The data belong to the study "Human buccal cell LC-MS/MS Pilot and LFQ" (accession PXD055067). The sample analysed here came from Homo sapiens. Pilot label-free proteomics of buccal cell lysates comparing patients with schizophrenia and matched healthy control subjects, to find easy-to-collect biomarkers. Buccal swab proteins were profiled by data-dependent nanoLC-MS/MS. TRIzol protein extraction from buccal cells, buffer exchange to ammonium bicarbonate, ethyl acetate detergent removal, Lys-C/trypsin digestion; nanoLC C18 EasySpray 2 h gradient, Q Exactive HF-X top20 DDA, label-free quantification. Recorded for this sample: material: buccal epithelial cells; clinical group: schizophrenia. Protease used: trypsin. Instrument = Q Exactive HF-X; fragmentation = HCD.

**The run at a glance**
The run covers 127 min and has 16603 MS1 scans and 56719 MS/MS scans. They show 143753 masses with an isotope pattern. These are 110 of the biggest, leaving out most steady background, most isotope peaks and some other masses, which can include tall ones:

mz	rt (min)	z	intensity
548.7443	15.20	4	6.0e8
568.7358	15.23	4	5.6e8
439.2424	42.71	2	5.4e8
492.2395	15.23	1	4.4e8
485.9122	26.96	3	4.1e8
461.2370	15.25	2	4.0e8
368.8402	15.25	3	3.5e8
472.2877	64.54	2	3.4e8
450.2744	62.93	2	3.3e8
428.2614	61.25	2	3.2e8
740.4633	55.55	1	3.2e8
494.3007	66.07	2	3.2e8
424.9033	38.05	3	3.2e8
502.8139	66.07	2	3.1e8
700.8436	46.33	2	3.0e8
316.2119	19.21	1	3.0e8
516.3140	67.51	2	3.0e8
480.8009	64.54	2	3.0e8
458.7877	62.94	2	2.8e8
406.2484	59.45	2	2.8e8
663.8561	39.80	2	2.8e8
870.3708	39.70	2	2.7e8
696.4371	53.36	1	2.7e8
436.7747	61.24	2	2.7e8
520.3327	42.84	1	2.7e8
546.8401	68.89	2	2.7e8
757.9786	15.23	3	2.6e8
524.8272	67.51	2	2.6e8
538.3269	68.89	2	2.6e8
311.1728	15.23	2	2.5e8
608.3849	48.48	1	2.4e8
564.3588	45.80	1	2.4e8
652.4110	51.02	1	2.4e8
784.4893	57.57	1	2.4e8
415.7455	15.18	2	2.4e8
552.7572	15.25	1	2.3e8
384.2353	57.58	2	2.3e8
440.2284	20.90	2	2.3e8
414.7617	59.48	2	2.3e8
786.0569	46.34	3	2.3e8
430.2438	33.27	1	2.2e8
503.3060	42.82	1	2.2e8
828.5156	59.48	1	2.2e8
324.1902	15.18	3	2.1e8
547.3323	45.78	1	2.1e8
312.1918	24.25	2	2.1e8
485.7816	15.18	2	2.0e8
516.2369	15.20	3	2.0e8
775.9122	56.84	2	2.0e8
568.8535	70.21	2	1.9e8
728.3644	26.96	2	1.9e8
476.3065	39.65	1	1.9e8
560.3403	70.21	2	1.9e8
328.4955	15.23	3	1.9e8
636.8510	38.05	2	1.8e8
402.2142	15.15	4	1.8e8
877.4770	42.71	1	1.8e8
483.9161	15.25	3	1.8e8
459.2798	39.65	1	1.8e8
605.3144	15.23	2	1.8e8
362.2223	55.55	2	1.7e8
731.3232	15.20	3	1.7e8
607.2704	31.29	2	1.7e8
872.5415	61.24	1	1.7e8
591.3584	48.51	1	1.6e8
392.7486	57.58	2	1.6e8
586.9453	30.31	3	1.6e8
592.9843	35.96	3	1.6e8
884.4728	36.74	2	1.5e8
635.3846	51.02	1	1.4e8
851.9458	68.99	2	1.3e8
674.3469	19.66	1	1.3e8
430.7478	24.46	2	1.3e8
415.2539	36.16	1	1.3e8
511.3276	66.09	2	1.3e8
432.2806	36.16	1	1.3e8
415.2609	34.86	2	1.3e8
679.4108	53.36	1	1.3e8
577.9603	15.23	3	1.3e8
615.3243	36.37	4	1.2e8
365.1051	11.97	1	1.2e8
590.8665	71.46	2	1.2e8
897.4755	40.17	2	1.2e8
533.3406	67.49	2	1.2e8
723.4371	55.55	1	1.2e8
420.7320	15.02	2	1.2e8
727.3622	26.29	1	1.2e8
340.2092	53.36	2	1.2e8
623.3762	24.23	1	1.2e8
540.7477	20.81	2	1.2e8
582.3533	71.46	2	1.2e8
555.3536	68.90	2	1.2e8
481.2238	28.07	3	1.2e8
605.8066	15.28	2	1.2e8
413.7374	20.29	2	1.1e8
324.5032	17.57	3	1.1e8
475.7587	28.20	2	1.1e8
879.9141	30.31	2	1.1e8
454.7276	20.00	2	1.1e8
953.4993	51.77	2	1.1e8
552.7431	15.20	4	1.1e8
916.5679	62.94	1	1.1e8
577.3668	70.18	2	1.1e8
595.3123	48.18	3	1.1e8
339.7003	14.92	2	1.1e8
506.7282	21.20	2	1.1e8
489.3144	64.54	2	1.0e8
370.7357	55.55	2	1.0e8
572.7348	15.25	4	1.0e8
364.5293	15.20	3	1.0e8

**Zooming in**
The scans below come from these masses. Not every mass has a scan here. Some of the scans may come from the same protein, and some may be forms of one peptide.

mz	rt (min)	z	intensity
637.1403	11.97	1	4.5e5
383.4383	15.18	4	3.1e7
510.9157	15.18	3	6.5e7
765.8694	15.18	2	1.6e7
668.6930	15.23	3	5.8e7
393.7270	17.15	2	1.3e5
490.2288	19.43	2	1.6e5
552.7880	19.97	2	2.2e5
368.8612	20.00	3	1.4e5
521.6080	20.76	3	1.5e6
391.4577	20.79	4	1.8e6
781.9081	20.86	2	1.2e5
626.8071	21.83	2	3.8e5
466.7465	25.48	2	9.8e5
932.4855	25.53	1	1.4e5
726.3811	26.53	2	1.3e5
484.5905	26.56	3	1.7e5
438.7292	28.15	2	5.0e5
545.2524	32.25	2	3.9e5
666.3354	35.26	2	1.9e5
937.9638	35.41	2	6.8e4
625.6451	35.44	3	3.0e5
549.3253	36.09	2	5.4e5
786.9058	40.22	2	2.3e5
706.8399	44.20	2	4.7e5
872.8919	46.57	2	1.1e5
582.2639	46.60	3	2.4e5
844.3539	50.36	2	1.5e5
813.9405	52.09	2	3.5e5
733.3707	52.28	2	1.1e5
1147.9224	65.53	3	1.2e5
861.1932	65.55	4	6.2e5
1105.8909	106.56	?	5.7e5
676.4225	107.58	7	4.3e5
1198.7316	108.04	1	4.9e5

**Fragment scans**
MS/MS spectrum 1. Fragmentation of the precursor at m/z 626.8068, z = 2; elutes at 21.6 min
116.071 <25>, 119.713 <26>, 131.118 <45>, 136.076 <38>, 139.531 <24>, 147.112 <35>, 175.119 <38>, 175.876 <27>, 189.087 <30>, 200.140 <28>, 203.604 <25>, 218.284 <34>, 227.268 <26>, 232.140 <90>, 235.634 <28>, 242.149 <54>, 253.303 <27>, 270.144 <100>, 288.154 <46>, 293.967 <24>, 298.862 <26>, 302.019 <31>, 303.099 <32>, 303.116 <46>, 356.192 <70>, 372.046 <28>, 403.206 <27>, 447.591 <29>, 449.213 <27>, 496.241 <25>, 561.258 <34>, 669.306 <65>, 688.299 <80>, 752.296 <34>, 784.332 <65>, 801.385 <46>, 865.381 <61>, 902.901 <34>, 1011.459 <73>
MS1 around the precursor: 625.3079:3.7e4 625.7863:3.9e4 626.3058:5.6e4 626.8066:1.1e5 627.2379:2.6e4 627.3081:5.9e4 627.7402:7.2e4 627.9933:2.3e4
Candidate peptides:
1. IQNLDANHDGR - high
Assigned peaks: [(175.12, "y1+"), (232.14, "y2+"), (669.31, "y6+"), (784.33, "y7+"), (449.21, "y8++"), (1011.46, "y9+"), (242.15, "b2+"), (356.19, "b3+"), (561.26, "y10-H2O++")]

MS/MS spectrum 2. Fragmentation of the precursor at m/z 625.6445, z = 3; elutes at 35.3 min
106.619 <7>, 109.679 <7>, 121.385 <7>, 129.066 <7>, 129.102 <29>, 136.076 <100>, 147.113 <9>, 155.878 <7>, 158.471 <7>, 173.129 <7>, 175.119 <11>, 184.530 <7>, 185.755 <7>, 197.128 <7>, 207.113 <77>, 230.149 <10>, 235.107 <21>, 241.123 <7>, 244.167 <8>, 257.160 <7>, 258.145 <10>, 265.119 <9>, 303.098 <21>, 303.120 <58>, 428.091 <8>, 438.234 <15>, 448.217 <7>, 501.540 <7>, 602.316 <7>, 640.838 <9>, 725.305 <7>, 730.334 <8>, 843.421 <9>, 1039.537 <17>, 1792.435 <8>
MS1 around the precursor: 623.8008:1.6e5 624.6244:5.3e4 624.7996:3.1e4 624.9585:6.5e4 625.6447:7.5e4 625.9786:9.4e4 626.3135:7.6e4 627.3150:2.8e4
Candidate peptides:
1. AYEDQTKPVLEYYQK - fairly high
Assigned peaks: [(147.11, "y1+"), (438.23, "y3+"), (730.33, "y5+"), (843.42, "y6+"), (1039.54, "y8+"), (235.11, "b2+"), (129.10, "y1-H2O+"), (257.16, "y2-H2O+"), (258.15, "y2-NH3+"), (207.11, "a2+"), (197.13, "PV internal"), (230.15, "TK internal"), (602.32, "PVLEY internal"), (136.08, "imm Y")]

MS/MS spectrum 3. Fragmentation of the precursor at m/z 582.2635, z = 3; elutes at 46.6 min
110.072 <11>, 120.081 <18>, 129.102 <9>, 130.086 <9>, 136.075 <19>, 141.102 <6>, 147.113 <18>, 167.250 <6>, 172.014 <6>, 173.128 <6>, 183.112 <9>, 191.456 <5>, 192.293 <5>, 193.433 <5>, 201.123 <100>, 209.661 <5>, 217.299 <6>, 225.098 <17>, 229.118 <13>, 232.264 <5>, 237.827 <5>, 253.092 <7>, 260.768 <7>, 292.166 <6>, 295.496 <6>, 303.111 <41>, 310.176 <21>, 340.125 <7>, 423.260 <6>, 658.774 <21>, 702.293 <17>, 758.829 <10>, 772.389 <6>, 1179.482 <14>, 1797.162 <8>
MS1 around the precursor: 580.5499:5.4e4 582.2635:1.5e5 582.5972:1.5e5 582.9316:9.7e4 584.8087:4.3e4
Candidate peptides:
1. DLISHDEM[+31.9898]FSDIYK - fairly high
Assigned peaks: [(147.11, "y1+"), (310.18, "y2+"), (423.26, "y3+"), (772.39, "y6+"), (1179.48, "y9+"), (658.77, "y10++"), (702.29, "y11++"), (758.83, "y12++"), (229.12, "b2+"), (129.10, "y1-H2O+"), (130.09, "y1-NH3+"), (292.17, "y2-H2O+"), (201.12, "a2+"), (225.10, "SH internal"), (253.09, "HD internal"), (340.13, "SHD internal"), (110.07, "imm H"), (120.08, "imm F"), (136.08, "imm Y")]

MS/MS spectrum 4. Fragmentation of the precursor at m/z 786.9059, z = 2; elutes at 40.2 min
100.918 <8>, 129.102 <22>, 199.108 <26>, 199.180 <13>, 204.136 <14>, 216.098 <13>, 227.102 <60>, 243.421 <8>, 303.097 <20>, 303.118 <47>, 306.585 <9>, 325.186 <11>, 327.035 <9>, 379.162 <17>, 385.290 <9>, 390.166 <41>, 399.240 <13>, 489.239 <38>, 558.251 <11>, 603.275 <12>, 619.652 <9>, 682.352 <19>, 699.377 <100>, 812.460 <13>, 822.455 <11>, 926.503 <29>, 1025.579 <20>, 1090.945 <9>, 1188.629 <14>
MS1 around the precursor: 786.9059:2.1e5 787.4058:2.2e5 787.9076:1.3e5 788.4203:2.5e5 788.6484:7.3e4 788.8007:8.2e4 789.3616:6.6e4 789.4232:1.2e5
Candidate peptides:
1. ASPEYVNLPINGNGK - high
Assigned peaks: [(204.14, "y2+"), (489.24, "y5+"), (699.38, "y7+"), (812.46, "y8+"), (926.50, "y9+"), (1025.58, "y10+"), (1188.63, "y11+"), (129.10, "y1-H2O+"), (682.35, "y7-NH3+"), (325.19, "NLP internal"), (390.17, "PEY internal"), (603.28, "PEYVN internal")]

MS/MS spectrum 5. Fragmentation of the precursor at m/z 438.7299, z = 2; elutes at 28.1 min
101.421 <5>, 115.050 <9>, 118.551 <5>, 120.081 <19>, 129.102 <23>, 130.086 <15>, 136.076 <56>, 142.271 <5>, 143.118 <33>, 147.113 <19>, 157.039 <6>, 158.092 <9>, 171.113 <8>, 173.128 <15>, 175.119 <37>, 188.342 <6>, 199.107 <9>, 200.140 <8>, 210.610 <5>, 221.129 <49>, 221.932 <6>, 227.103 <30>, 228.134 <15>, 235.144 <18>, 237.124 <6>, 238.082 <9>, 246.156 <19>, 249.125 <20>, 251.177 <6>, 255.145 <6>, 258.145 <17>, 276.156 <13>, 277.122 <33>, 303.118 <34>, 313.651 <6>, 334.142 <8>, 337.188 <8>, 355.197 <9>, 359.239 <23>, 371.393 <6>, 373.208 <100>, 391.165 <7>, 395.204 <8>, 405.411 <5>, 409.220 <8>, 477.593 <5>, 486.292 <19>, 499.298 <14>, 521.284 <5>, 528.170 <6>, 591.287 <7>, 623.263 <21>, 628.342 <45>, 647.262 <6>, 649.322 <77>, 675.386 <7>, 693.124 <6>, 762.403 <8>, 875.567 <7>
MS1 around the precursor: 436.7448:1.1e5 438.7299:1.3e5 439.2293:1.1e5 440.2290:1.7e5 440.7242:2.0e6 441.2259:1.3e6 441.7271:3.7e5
Candidate peptides:
1. GGIM[+31.9898]LPEK - fairly high
Assigned peaks: [(147.11, "y1+"), (276.16, "y2+"), (373.21, "y3+"), (486.29, "y4+"), (649.32, "y5+"), (762.40, "y6+"), (115.05, "b2+"), (228.13, "b3+"), (391.17, "b4+"), (129.10, "y1-H2O+"), (130.09, "y1-NH3+"), (258.15, "y2-H2O+"), (355.20, "y3-H2O+"), (200.14, "a3+"), (334.14, "GIM[+31.9898] internal")]

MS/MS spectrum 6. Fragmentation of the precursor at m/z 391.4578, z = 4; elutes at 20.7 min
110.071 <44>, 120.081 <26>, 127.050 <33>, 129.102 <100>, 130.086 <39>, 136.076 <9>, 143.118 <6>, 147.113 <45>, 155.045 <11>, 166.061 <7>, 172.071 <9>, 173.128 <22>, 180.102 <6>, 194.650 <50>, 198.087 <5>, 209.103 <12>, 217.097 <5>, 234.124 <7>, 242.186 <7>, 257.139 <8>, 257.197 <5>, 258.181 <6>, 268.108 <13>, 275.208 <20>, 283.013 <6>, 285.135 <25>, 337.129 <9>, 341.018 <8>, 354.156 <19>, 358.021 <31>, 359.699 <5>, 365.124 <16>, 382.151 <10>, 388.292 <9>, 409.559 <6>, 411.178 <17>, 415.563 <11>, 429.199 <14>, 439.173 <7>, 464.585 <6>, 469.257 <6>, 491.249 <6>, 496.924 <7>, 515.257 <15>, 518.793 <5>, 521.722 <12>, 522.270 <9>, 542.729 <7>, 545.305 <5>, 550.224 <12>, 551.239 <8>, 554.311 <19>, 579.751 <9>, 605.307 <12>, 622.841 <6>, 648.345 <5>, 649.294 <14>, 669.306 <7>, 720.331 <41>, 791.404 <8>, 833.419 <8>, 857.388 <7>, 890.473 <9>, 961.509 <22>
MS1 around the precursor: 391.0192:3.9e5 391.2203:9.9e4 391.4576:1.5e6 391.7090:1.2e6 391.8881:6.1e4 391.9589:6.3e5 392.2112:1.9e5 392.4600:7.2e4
Candidate peptides:
1. GNFHAVYRDDLKK - high
Assigned peaks: [(147.11, "y1+"), (275.21, "y2+"), (388.29, "y3+"), (194.65, "y3++"), (469.26, "y7++"), (518.79, "y8++"), (554.31, "y9++"), (622.84, "y10++"), (415.56, "y10+++"), (464.59, "y11+++"), (172.07, "b2+"), (129.10, "y1-H2O+"), (130.09, "y1-NH3+"), (257.20, "y2-H2O+"), (258.18, "y2-NH3+"), (545.31, "y9-H2O++"), (155.05, "b2-NH3+"), (439.17, "b4-NH3+"), (579.75, "b10-NH3++"), (550.22, "YRDD internal"), (110.07, "imm H"), (120.08, "imm F"), (136.08, "imm Y")]

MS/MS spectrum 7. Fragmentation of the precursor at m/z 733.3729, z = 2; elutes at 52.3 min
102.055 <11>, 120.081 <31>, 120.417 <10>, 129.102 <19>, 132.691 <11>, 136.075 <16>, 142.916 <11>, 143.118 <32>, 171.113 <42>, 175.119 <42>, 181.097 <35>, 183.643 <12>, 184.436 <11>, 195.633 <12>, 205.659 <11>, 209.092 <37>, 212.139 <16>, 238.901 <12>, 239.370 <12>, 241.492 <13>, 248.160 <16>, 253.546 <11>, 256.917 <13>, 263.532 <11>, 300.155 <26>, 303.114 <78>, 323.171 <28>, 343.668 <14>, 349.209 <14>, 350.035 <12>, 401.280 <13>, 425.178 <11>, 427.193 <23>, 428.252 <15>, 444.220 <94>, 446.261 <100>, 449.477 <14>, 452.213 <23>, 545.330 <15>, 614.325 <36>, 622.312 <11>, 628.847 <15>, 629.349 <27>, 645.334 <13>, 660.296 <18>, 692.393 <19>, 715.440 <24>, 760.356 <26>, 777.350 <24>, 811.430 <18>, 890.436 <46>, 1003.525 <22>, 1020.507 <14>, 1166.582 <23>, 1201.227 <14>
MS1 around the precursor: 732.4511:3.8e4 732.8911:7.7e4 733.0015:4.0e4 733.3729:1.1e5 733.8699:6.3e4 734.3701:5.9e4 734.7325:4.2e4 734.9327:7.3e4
Candidate peptides:
1. AVEYLLM[+31.9898]GIPGDR - fairly high
Assigned peaks: [(175.12, "y1+"), (444.22, "y4+"), (614.33, "y6+"), (777.35, "y7+"), (890.44, "y8+"), (1003.53, "y9+"), (1166.58, "y10+"), (171.11, "b2+"), (300.16, "b3+"), (427.19, "y4-NH3+"), (143.12, "a2+"), (102.06, "imm E"), (136.08, "imm Y")]

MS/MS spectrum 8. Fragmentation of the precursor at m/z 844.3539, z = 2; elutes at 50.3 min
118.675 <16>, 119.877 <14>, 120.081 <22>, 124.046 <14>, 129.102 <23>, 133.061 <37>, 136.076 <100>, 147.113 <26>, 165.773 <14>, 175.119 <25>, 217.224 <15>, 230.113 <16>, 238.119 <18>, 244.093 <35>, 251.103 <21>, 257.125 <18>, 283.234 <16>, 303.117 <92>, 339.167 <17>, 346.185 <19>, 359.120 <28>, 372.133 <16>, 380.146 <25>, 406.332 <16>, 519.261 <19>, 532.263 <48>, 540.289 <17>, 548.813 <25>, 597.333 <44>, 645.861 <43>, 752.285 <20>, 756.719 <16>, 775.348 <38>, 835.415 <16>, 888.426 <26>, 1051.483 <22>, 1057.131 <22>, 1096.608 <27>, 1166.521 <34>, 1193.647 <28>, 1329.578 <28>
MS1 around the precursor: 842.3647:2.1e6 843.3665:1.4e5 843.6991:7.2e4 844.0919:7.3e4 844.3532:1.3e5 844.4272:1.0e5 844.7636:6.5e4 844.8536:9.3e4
Candidate peptides:
1. DQDYDYLNEWGNR - high
Assigned peaks: [(175.12, "y1+"), (346.19, "y3+"), (532.26, "y4+"), (775.35, "y6+"), (888.43, "y7+"), (1166.52, "y9+"), (1329.58, "y10+"), (244.09, "b2+"), (359.12, "b3+"), (136.08, "imm Y")]

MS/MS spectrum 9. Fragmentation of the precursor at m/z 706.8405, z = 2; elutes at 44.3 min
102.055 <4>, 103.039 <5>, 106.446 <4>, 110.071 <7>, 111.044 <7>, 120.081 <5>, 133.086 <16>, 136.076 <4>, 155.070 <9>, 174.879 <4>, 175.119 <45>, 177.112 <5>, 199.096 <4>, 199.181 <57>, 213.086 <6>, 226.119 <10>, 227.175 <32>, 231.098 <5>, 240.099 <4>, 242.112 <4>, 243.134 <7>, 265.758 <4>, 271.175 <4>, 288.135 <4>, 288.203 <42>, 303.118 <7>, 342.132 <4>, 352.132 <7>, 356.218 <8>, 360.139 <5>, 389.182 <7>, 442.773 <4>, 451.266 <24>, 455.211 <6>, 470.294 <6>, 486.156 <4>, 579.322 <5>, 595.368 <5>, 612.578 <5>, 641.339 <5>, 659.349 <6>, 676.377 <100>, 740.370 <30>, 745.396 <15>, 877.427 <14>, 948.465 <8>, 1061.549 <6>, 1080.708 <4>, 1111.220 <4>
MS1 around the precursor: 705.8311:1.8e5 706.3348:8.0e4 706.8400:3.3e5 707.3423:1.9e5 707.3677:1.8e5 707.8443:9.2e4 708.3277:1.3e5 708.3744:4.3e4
Candidate peptides:
1. GFM[+15.9949]LAHPYGFTR - medium
Assigned peaks: [(175.12, "y1+"), (740.37, "y6+"), (877.43, "y7+"), (948.47, "y8+"), (1061.55, "y9+"), (352.13, "b3+"), (288.14, "b3-CH4SO+"), (110.07, "imm H"), (120.08, "imm F"), (136.08, "imm Y")]

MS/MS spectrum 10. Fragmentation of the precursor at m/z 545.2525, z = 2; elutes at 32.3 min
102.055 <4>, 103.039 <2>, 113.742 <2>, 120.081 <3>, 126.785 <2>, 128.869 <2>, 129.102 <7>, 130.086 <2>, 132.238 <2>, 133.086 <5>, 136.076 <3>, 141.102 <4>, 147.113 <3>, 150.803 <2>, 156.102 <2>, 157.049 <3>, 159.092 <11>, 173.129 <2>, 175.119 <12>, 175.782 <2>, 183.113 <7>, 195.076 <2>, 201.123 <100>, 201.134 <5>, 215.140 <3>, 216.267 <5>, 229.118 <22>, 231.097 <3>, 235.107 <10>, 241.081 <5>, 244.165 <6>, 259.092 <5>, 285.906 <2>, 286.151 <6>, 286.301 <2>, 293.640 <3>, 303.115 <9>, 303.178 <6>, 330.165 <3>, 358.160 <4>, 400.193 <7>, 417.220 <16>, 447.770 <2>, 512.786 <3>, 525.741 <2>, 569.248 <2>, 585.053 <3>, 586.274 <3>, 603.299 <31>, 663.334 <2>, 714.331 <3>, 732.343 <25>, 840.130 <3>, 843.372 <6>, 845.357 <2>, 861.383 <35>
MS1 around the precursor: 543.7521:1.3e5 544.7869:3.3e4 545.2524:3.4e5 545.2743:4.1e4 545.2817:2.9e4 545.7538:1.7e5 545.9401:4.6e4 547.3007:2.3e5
Candidate peptides:
1. DLEEWNQR - high
Assigned peaks: [(175.12, "y1+"), (303.18, "y2+"), (417.22, "y3+"), (603.30, "y4+"), (732.34, "y5+"), (861.38, "y6+"), (229.12, "b2+"), (358.16, "b3+"), (286.15, "y2-NH3+"), (400.19, "y3-NH3+"), (586.27, "y4-NH3+"), (293.64, "y4-NH3++"), (714.33, "y5-H2O+"), (843.37, "y6-H2O+"), (201.12, "a2+"), (330.17, "a3+"), (231.10, "EE-CO internal"), (241.08, "EE-H2O internal"), (259.09, "EE internal"), (102.06, "imm E"), (159.09, "imm W")]

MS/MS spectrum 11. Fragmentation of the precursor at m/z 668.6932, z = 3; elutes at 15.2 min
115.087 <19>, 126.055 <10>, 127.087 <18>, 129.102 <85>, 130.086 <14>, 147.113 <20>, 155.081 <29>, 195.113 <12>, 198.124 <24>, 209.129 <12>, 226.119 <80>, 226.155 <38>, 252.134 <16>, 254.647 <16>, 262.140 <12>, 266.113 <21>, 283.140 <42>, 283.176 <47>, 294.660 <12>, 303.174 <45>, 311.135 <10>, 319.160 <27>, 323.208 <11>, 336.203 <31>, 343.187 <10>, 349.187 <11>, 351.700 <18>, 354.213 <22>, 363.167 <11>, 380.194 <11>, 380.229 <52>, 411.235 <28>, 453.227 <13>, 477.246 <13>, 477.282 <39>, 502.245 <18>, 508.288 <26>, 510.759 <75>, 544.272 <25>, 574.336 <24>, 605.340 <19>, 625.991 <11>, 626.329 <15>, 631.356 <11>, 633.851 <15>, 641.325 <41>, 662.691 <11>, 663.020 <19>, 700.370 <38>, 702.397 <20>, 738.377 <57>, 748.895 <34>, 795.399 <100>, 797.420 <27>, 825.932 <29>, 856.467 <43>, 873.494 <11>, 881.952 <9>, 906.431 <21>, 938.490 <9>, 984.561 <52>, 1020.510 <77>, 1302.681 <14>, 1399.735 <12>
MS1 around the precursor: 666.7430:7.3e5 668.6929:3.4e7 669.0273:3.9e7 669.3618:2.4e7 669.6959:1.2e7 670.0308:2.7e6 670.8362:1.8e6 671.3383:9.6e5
Candidate peptides: no reliable match

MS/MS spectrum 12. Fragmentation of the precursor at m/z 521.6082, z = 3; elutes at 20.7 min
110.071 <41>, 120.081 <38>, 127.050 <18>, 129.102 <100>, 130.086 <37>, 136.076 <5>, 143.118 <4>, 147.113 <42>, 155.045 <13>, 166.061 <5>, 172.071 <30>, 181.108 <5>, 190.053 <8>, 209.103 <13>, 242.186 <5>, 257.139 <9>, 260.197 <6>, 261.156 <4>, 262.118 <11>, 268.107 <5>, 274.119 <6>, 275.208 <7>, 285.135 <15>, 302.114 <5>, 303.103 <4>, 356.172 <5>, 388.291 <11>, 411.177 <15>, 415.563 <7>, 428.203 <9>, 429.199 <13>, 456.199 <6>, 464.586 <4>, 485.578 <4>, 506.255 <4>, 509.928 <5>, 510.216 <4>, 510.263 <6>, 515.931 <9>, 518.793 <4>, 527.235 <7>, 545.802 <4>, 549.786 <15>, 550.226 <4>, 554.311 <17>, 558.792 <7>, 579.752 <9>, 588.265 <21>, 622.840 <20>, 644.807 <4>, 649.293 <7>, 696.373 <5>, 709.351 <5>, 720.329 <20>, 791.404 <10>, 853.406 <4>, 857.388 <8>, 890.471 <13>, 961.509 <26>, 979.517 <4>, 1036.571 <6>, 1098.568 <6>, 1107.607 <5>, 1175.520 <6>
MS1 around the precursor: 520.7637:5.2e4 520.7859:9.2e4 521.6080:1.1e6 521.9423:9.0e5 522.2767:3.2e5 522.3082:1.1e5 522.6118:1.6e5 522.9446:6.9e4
The same neutral mass as scan 6, in a different charge state and at about the same time. Shared peaks include scan 6's y1+, y2+, y3+, y8++, y9++, y10++, y10+++ and y11+++.
Candidate peptides:
1. GNFHAVYRDDLKK - high
Assigned peaks: [(147.11, "y1+"), (275.21, "y2+"), (388.29, "y3+"), (1036.57, "y8+"), (518.79, "y8++"), (1107.61, "y9+"), (554.31, "y9++"), (622.84, "y10++"), (415.56, "y10+++"), (696.37, "y11++"), (464.59, "y11+++"), (172.07, "b2+"), (456.20, "b4+"), (527.24, "b5+"), (1175.52, "b10+"), (588.27, "b10++"), (644.81, "b11++"), (129.10, "y1-H2O+"), (130.09, "y1-NH3+"), (545.80, "y9-NH3++"), (155.05, "b2-NH3+"), (302.11, "b3-NH3+"), (579.75, "b10-NH3++"), (428.20, "a4+"), (515.93, "parent-NH3+++"), (181.11, "HA-CO internal"), (209.10, "HA internal"), (242.19, "LK internal"), (257.14, "FH-CO internal"), (262.12, "NF internal"), (285.14, "FH internal"), (356.17, "FHA internal"), (550.23, "YRDD internal"), (110.07, "imm H"), (120.08, "imm F"), (136.08, "imm Y")]

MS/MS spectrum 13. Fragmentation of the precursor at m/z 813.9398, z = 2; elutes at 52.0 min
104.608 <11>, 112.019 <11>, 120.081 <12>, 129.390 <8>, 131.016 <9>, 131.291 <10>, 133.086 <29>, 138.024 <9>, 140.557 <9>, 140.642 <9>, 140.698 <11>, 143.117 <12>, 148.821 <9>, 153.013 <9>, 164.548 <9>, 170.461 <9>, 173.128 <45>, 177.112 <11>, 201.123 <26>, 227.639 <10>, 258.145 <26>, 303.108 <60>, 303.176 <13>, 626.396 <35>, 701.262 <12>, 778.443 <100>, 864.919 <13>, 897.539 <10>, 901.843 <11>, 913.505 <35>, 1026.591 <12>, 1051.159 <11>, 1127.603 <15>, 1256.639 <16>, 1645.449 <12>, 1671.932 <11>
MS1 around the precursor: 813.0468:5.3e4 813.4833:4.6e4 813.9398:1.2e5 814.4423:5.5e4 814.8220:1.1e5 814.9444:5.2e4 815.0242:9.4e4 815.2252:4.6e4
Candidate peptides:
1. TVGIDDLTGEPLIQR - high
Assigned peaks: [(303.18, "y2+"), (626.40, "y5+"), (913.51, "y8+"), (1026.59, "y9+"), (1256.64, "y11+"), (201.12, "b2+"), (258.15, "b3+"), (173.13, "a2+")]

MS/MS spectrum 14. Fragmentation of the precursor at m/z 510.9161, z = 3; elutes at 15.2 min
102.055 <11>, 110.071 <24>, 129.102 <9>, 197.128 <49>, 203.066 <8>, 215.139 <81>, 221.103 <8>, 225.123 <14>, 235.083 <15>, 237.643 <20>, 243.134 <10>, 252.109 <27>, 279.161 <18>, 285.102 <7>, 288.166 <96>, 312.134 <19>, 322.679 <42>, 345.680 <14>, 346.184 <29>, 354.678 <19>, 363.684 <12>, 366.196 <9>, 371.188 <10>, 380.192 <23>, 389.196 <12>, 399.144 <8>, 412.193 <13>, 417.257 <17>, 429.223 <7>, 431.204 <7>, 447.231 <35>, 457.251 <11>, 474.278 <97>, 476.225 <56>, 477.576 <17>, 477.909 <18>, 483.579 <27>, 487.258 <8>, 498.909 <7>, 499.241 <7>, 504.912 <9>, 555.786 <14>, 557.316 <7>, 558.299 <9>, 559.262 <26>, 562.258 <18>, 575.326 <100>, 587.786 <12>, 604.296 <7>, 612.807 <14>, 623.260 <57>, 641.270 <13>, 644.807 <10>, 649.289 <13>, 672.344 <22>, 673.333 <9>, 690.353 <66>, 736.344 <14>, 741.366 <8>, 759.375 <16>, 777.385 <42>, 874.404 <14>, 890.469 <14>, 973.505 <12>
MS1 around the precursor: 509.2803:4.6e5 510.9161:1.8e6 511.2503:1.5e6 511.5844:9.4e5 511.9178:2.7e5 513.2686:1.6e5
Candidate peptides:
1. ELNHM[+15.9949]LSDTGNRK - high
Assigned peaks: [(417.26, "y3+"), (474.28, "y4+"), (237.64, "y4++"), (575.33, "y5+"), (288.17, "y5++"), (690.35, "y6+"), (345.68, "y6++"), (777.39, "y7+"), (389.20, "y7++"), (890.47, "y8+"), (587.79, "y10++"), (644.81, "y11++"), (243.13, "b2+"), (641.27, "b5+"), (129.10, "y1-H2O+"), (457.25, "y4-NH3+"), (557.32, "y5-H2O+"), (558.30, "y5-NH3+"), (279.16, "y5-H2O++"), (672.34, "y6-H2O+"), (673.33, "y6-NH3+"), (759.38, "y7-H2O+"), (380.19, "y7-H2O++"), (973.51, "y9-CH4SO+"), (555.79, "y10-CH4SO++"), (612.81, "y11-CH4SO++"), (225.12, "b2-H2O+"), (476.23, "b4-H2O+"), (623.26, "b5-H2O+"), (312.13, "b5-H2O++"), (736.34, "b6-H2O+"), (412.19, "b7-H2O++"), (102.06, "a1+"), (215.14, "a2+"), (504.91, "parent-H2O+++"), (203.07, "SD internal"), (252.11, "NH internal"), (285.10, "HM[+15.9949] internal"), (399.14, "NHM[+15.9949] internal"), (429.22, "TGNR internal"), (110.07, "imm H")]

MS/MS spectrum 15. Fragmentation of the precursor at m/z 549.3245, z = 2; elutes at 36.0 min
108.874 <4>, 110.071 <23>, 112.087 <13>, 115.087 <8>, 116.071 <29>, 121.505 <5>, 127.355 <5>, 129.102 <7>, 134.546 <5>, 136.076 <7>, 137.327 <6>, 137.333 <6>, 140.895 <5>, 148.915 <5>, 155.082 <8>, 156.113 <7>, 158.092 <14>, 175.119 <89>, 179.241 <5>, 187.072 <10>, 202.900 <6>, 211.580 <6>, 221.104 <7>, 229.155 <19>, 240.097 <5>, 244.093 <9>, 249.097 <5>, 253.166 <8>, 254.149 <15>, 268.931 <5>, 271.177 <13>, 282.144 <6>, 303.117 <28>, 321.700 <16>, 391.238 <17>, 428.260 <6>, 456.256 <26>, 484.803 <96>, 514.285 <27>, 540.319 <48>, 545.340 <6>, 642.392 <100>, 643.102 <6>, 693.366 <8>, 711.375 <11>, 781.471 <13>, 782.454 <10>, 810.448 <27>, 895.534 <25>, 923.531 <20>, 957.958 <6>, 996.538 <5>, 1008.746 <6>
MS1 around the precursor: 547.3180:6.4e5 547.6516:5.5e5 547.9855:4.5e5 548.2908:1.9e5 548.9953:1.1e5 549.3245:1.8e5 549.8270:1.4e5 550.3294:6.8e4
Candidate peptides:
1. EGIRPGTVLR - high
Assigned peaks: [(175.12, "y1+"), (545.34, "y5+"), (642.39, "y6+"), (321.70, "y6++"), (484.80, "y9++"), (187.07, "b2+"), (456.26, "b4+"), (711.38, "b7+"), (810.45, "b8+"), (923.53, "b9+"), (158.09, "y1-NH3+"), (271.18, "y2-NH3+"), (781.47, "y7-NH3+"), (391.24, "y7-NH3++"), (282.14, "b3-H2O+"), (693.37, "b7-H2O+"), (428.26, "a4+"), (782.45, "a8+"), (895.53, "a9+"), (540.32, "parent-H2O++"), (155.08, "PG internal"), (112.09, "imm R-NH3")]

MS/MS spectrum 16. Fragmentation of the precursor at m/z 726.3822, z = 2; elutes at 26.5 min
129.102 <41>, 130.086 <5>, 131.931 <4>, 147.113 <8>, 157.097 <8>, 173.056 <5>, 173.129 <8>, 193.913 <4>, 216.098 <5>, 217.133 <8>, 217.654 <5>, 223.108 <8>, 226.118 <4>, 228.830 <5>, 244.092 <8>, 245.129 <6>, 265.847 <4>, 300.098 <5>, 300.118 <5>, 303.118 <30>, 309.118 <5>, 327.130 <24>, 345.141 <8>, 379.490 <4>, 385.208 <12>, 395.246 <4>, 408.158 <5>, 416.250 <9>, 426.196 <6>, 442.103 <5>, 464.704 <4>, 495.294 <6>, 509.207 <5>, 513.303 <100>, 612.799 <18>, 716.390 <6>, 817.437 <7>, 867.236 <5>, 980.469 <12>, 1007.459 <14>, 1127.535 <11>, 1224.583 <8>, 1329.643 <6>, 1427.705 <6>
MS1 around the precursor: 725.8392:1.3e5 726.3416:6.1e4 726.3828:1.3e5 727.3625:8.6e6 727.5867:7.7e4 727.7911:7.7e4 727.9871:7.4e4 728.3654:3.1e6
Candidate peptides:
1. VKPFM[+31.9898]TGAAEQIK - fairly high
Assigned peaks: [(147.11, "y1+"), (716.39, "y7+"), (817.44, "y8+"), (980.47, "y9+"), (1127.54, "y10+"), (1224.58, "y11+"), (612.80, "y11++"), (129.10, "y1-H2O+"), (130.09, "y1-NH3+")]

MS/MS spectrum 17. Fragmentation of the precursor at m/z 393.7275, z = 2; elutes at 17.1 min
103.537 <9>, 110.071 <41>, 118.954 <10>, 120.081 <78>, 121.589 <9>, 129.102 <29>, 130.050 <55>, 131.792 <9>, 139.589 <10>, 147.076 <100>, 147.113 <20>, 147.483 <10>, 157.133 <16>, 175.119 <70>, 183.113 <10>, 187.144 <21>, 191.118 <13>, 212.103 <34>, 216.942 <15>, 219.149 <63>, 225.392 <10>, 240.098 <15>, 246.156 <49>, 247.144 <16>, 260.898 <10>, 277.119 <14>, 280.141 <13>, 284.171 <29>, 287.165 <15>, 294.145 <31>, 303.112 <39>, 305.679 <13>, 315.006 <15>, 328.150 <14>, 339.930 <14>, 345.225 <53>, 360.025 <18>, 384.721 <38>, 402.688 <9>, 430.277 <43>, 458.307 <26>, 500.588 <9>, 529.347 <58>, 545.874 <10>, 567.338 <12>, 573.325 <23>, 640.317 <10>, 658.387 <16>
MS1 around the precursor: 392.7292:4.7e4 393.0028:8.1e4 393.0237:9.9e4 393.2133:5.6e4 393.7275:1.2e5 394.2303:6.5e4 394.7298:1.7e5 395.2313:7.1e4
Candidate peptides:
1. QEALVAR - high
Assigned peaks: [(175.12, "y1+"), (246.16, "y2+"), (345.23, "y3+"), (458.31, "y4+"), (529.35, "y5+"), (658.39, "y6+"), (240.10, "b2-H2O+"), (384.72, "parent-H2O++")]

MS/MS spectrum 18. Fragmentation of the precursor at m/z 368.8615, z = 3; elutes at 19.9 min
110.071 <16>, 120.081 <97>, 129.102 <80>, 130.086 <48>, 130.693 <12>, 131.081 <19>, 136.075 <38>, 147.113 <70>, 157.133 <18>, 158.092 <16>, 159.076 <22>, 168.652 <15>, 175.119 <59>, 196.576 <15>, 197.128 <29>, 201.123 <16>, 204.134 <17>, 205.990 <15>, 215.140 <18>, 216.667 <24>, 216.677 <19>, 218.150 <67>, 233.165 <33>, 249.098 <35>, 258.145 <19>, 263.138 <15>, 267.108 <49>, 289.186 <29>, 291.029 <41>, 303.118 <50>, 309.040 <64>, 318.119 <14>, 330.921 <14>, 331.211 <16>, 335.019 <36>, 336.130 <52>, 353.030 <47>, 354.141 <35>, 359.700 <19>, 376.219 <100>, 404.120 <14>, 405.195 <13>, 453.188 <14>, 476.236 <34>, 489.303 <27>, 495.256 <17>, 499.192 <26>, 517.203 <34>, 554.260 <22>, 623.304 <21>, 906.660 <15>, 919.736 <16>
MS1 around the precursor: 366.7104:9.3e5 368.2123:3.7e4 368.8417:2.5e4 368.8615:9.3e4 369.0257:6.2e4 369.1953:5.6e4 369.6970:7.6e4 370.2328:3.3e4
Candidate peptides:
1. EHSYVLSAAK - high
Assigned peaks: [(147.11, "y1+"), (218.15, "y2+"), (289.19, "y3+"), (376.22, "y4+"), (489.30, "y5+"), (267.11, "b2+"), (354.14, "b3+"), (517.20, "b4+"), (129.10, "y1-H2O+"), (130.09, "y1-NH3+"), (201.12, "y2-NH3+"), (249.10, "b2-H2O+"), (336.13, "b3-H2O+"), (499.19, "b4-H2O+"), (110.07, "imm H"), (136.08, "imm Y")]

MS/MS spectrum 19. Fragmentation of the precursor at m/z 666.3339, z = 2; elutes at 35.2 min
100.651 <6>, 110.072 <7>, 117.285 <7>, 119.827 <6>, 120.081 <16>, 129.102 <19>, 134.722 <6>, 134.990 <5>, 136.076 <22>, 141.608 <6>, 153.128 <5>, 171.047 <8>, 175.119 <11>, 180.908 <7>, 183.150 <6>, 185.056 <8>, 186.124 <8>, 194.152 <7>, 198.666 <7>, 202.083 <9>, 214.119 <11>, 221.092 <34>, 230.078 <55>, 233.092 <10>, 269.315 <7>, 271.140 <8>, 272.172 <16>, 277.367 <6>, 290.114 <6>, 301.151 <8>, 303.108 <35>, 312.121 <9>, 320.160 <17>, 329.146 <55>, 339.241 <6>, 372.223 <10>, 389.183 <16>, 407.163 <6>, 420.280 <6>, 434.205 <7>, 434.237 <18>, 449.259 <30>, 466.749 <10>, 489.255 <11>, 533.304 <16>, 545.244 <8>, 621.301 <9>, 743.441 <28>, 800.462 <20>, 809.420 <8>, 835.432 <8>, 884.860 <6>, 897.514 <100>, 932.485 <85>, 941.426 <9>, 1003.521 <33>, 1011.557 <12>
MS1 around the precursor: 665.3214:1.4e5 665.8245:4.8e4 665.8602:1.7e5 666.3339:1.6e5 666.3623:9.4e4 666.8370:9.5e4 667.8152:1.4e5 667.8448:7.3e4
Candidate peptides:
1. NDVAPTLM[+31.9898]SVPR - fairly high
Assigned peaks: [(175.12, "y1+"), (272.17, "y2+"), (621.30, "y5+"), (835.43, "y7+"), (932.49, "y8+"), (466.75, "y8++"), (1003.52, "y9+"), (230.08, "b2+"), (329.15, "b3+"), (312.12, "b3-NH3+"), (202.08, "a2+"), (301.15, "a3+")]

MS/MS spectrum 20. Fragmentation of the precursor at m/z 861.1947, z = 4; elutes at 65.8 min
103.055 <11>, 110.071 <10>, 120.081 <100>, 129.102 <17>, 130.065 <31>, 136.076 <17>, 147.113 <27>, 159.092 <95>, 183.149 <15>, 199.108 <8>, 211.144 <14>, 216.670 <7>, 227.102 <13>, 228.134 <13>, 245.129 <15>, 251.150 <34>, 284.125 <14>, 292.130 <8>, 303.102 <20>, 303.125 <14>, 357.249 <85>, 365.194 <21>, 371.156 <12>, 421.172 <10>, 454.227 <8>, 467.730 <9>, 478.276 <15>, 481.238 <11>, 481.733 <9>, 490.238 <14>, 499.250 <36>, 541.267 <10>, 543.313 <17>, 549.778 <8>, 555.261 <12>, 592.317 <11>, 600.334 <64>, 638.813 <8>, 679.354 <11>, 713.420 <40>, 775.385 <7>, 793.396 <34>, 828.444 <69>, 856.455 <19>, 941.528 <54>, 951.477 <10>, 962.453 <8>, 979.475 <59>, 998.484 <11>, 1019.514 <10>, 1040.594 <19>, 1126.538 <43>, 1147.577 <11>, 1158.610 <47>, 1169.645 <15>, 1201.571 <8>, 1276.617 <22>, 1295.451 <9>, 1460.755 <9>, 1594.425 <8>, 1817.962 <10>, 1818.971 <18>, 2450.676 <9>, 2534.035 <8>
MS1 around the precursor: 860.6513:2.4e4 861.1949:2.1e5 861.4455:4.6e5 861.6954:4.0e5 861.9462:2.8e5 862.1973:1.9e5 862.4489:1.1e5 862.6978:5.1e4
Candidate peptides:
1. LHNLNSNWFPEGSKPFIYQEVIDLGGEPIK - high
Assigned peaks: [(147.11, "y1+"), (357.25, "y3+"), (543.31, "y5+"), (600.33, "y6+"), (713.42, "y7+"), (828.44, "y8+"), (941.53, "y9+"), (1040.59, "y10+"), (1169.65, "y11+"), (1460.76, "y13+"), (1817.96, "y16+"), (1158.61, "y21++"), (251.15, "b2+"), (365.19, "b3+"), (478.28, "b4+"), (592.32, "b5+"), (679.35, "b6+"), (793.40, "b7+"), (979.48, "b8+"), (490.24, "b8++"), (1126.54, "b9+"), (1201.57, "b20++"), (129.10, "y1-H2O+"), (775.39, "b7-H2O+"), (962.45, "b8-NH3+"), (481.24, "b8-H2O++"), (481.73, "b8-NH3++"), (555.26, "b9-NH3++"), (951.48, "a8+"), (183.15, "PI-CO internal"), (199.11, "PE-CO internal"), (211.14, "PI internal"), (227.10, "PE internal"), (228.13, "NL internal"), (245.13, "FP internal"), (284.13, "PEG internal"), (292.13, "YQ internal"), (371.16, "PEGS internal"), (421.17, "YQE internal"), (499.25, "PEGSK internal"), (110.07, "imm H"), (120.08, "imm F"), (136.08, "imm Y"), (159.09, "imm W"), (1818.97, "y16+ isotope")]

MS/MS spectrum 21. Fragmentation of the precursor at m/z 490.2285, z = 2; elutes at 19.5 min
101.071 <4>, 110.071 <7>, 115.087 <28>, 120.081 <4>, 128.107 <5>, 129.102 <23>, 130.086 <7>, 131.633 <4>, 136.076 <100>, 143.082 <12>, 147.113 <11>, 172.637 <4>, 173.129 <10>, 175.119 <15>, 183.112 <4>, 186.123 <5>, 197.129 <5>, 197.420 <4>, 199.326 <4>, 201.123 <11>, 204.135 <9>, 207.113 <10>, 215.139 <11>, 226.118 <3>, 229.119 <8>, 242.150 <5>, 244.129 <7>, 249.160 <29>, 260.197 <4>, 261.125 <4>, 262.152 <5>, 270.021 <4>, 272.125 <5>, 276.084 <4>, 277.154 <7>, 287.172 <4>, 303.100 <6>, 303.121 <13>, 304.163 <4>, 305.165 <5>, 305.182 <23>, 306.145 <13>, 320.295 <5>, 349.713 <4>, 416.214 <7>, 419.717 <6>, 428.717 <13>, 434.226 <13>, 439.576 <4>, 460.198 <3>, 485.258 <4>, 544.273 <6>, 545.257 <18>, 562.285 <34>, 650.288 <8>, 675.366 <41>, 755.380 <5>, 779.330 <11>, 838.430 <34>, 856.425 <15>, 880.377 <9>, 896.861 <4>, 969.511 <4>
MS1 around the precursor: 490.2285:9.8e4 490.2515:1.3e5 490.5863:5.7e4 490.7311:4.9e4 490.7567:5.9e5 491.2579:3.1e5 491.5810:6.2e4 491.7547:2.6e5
Candidate peptides:
1. VTEQEW[+31.9898]R - low
Assigned peaks: [(175.12, "y1+"), (650.29, "y4+"), (779.33, "y5+"), (880.38, "y6+"), (201.12, "b2+"), (183.11, "b2-H2O+"), (173.13, "a2+"), (101.07, "imm Q")]

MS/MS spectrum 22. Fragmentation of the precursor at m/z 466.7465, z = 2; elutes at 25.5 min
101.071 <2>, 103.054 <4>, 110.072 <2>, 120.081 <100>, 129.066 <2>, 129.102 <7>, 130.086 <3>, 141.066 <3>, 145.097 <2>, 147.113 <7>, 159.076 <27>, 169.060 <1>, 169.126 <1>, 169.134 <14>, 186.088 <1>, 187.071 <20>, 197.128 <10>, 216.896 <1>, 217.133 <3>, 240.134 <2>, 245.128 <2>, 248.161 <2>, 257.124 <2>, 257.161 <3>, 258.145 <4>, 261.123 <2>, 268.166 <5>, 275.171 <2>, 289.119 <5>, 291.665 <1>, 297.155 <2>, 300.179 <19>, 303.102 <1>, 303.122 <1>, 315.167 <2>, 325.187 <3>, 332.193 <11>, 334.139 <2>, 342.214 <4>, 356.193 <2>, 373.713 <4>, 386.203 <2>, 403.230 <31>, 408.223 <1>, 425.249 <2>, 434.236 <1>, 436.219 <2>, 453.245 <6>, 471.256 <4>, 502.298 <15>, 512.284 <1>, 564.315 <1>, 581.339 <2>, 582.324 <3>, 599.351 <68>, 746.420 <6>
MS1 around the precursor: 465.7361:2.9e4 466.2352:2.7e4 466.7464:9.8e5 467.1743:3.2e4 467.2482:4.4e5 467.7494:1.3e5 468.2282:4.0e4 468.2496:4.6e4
Candidate peptides:
1. DAFPVAGQK - high
Assigned peaks: [(147.11, "y1+"), (275.17, "y2+"), (332.19, "y3+"), (403.23, "y4+"), (502.30, "y5+"), (599.35, "y6+"), (300.18, "y6++"), (746.42, "y7+"), (373.71, "y7++"), (187.07, "b2+"), (334.14, "b3+"), (129.10, "y1-H2O+"), (130.09, "y1-NH3+"), (257.16, "y2-H2O+"), (258.15, "y2-NH3+"), (315.17, "y3-NH3+"), (386.20, "y4-NH3+"), (582.32, "y6-NH3+"), (291.67, "y6-NH3++"), (169.06, "b2-H2O+"), (159.08, "a2+"), (129.07, "AG internal"), (169.13, "PV-CO internal"), (186.09, "GQ internal"), (197.13, "PV internal"), (217.13, "FP-CO internal"), (245.13, "FP internal"), (257.12, "AGQ internal"), (268.17, "PVA internal"), (325.19, "PVAG internal"), (356.19, "VAGQ internal"), (453.25, "PVAGQ internal"), (101.07, "imm Q"), (120.08, "imm F")]

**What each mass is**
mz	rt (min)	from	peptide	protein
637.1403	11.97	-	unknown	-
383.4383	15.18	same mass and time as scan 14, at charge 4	ELNHM[+15.9949]LSDTGNRK	S100A16
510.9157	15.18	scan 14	ELNHM[+15.9949]LSDTGNRK	S100A16
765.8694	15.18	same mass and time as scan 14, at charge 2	ELNHM[+15.9949]LSDTGNRK	S100A16
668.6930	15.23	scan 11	unknown	-
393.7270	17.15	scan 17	QEALVAR	SPTAN1
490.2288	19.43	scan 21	VTEQEW[+31.9898]R (only a guess)	CLTB, if the peptide is right
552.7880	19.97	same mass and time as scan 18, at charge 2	EHSYVLSAAK	ZNF185
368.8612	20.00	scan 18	EHSYVLSAAK	ZNF185
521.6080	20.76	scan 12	GNFHAVYRDDLKK	S100A8
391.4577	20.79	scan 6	GNFHAVYRDDLKK	S100A8
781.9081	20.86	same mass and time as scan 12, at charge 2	GNFHAVYRDDLKK	S100A8
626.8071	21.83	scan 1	IQNLDANHDGR	S100A16
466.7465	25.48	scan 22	DAFPVAGQK	RAD23B (or a close relative)
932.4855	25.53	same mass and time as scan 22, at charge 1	DAFPVAGQK	RAD23B (or a close relative)
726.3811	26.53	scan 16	VKPFM[+31.9898]TGAAEQIK	TPT1 (or a close relative)
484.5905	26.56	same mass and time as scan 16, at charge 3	VKPFM[+31.9898]TGAAEQIK	TPT1 (or a close relative)
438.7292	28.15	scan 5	GGIM[+31.9898]LPEK	HSPE1
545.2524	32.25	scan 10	DLEEWNQR	CLTB
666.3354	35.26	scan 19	NDVAPTLM[+31.9898]SVPR	CDH1
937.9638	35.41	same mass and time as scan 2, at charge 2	AYEDQTKPVLEYYQK	AK3
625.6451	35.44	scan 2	AYEDQTKPVLEYYQK	AK3
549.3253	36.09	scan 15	EGIRPGTVLR	LGALS7
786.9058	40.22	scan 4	ASPEYVNLPINGNGK	GSTP1
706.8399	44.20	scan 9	GFM[+15.9949]LAHPYGFTR (uncertain)	AMY1A (or a close relative), if the peptide is right
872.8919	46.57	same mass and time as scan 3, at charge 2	DLISHDEM[+31.9898]FSDIYK	TPT1
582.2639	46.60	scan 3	DLISHDEM[+31.9898]FSDIYK	TPT1
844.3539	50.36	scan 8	DQDYDYLNEWGNR	CDH1
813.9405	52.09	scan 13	TVGIDDLTGEPLIQR	AK3
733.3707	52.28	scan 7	AVEYLLM[+31.9898]GIPGDR	RAD23B
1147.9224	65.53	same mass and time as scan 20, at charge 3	LHNLNSNWFPEGSKPFIYQEVIDLGGEPIK	AMY1A
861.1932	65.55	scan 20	LHNLNSNWFPEGSKPFIYQEVIDLGGEPIK	AMY1A
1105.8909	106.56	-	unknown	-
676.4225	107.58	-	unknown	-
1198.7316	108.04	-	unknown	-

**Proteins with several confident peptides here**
- Scans 1 and 14: 2 peptides of Protein S100-A16 (S100A16, Q96FQ6). These scans cover residues 45-57 and 63-73 of its 103 residues.
- Scans 2 and 13: 2 peptides of GTP:AMP phosphotransferase AK3, mitochondrial (AK3, Q9UIJ7). These scans cover residues 147-161 and 175-189 of its 227 residues.
- Scans 3 and 16: 2 peptides of Translationally-controlled tumor protein (TPT1, P13693). These scans cover residues 6-19 and 111-123 of its 172 residues. 1 of the peptides could also come from a close relative.
- Scans 7 and 22: 2 peptides of UV excision repair protein RAD23 homolog B (RAD23B, P54727). These scans cover residues 37-45 and 221-233 of its 409 residues. 1 of the peptides could also come from a close relative.
- Scans 8 and 19: 2 peptides of Cadherin-1 (CDH1, P12830). These scans cover residues 785-796 and 856-868 of its 882 residues.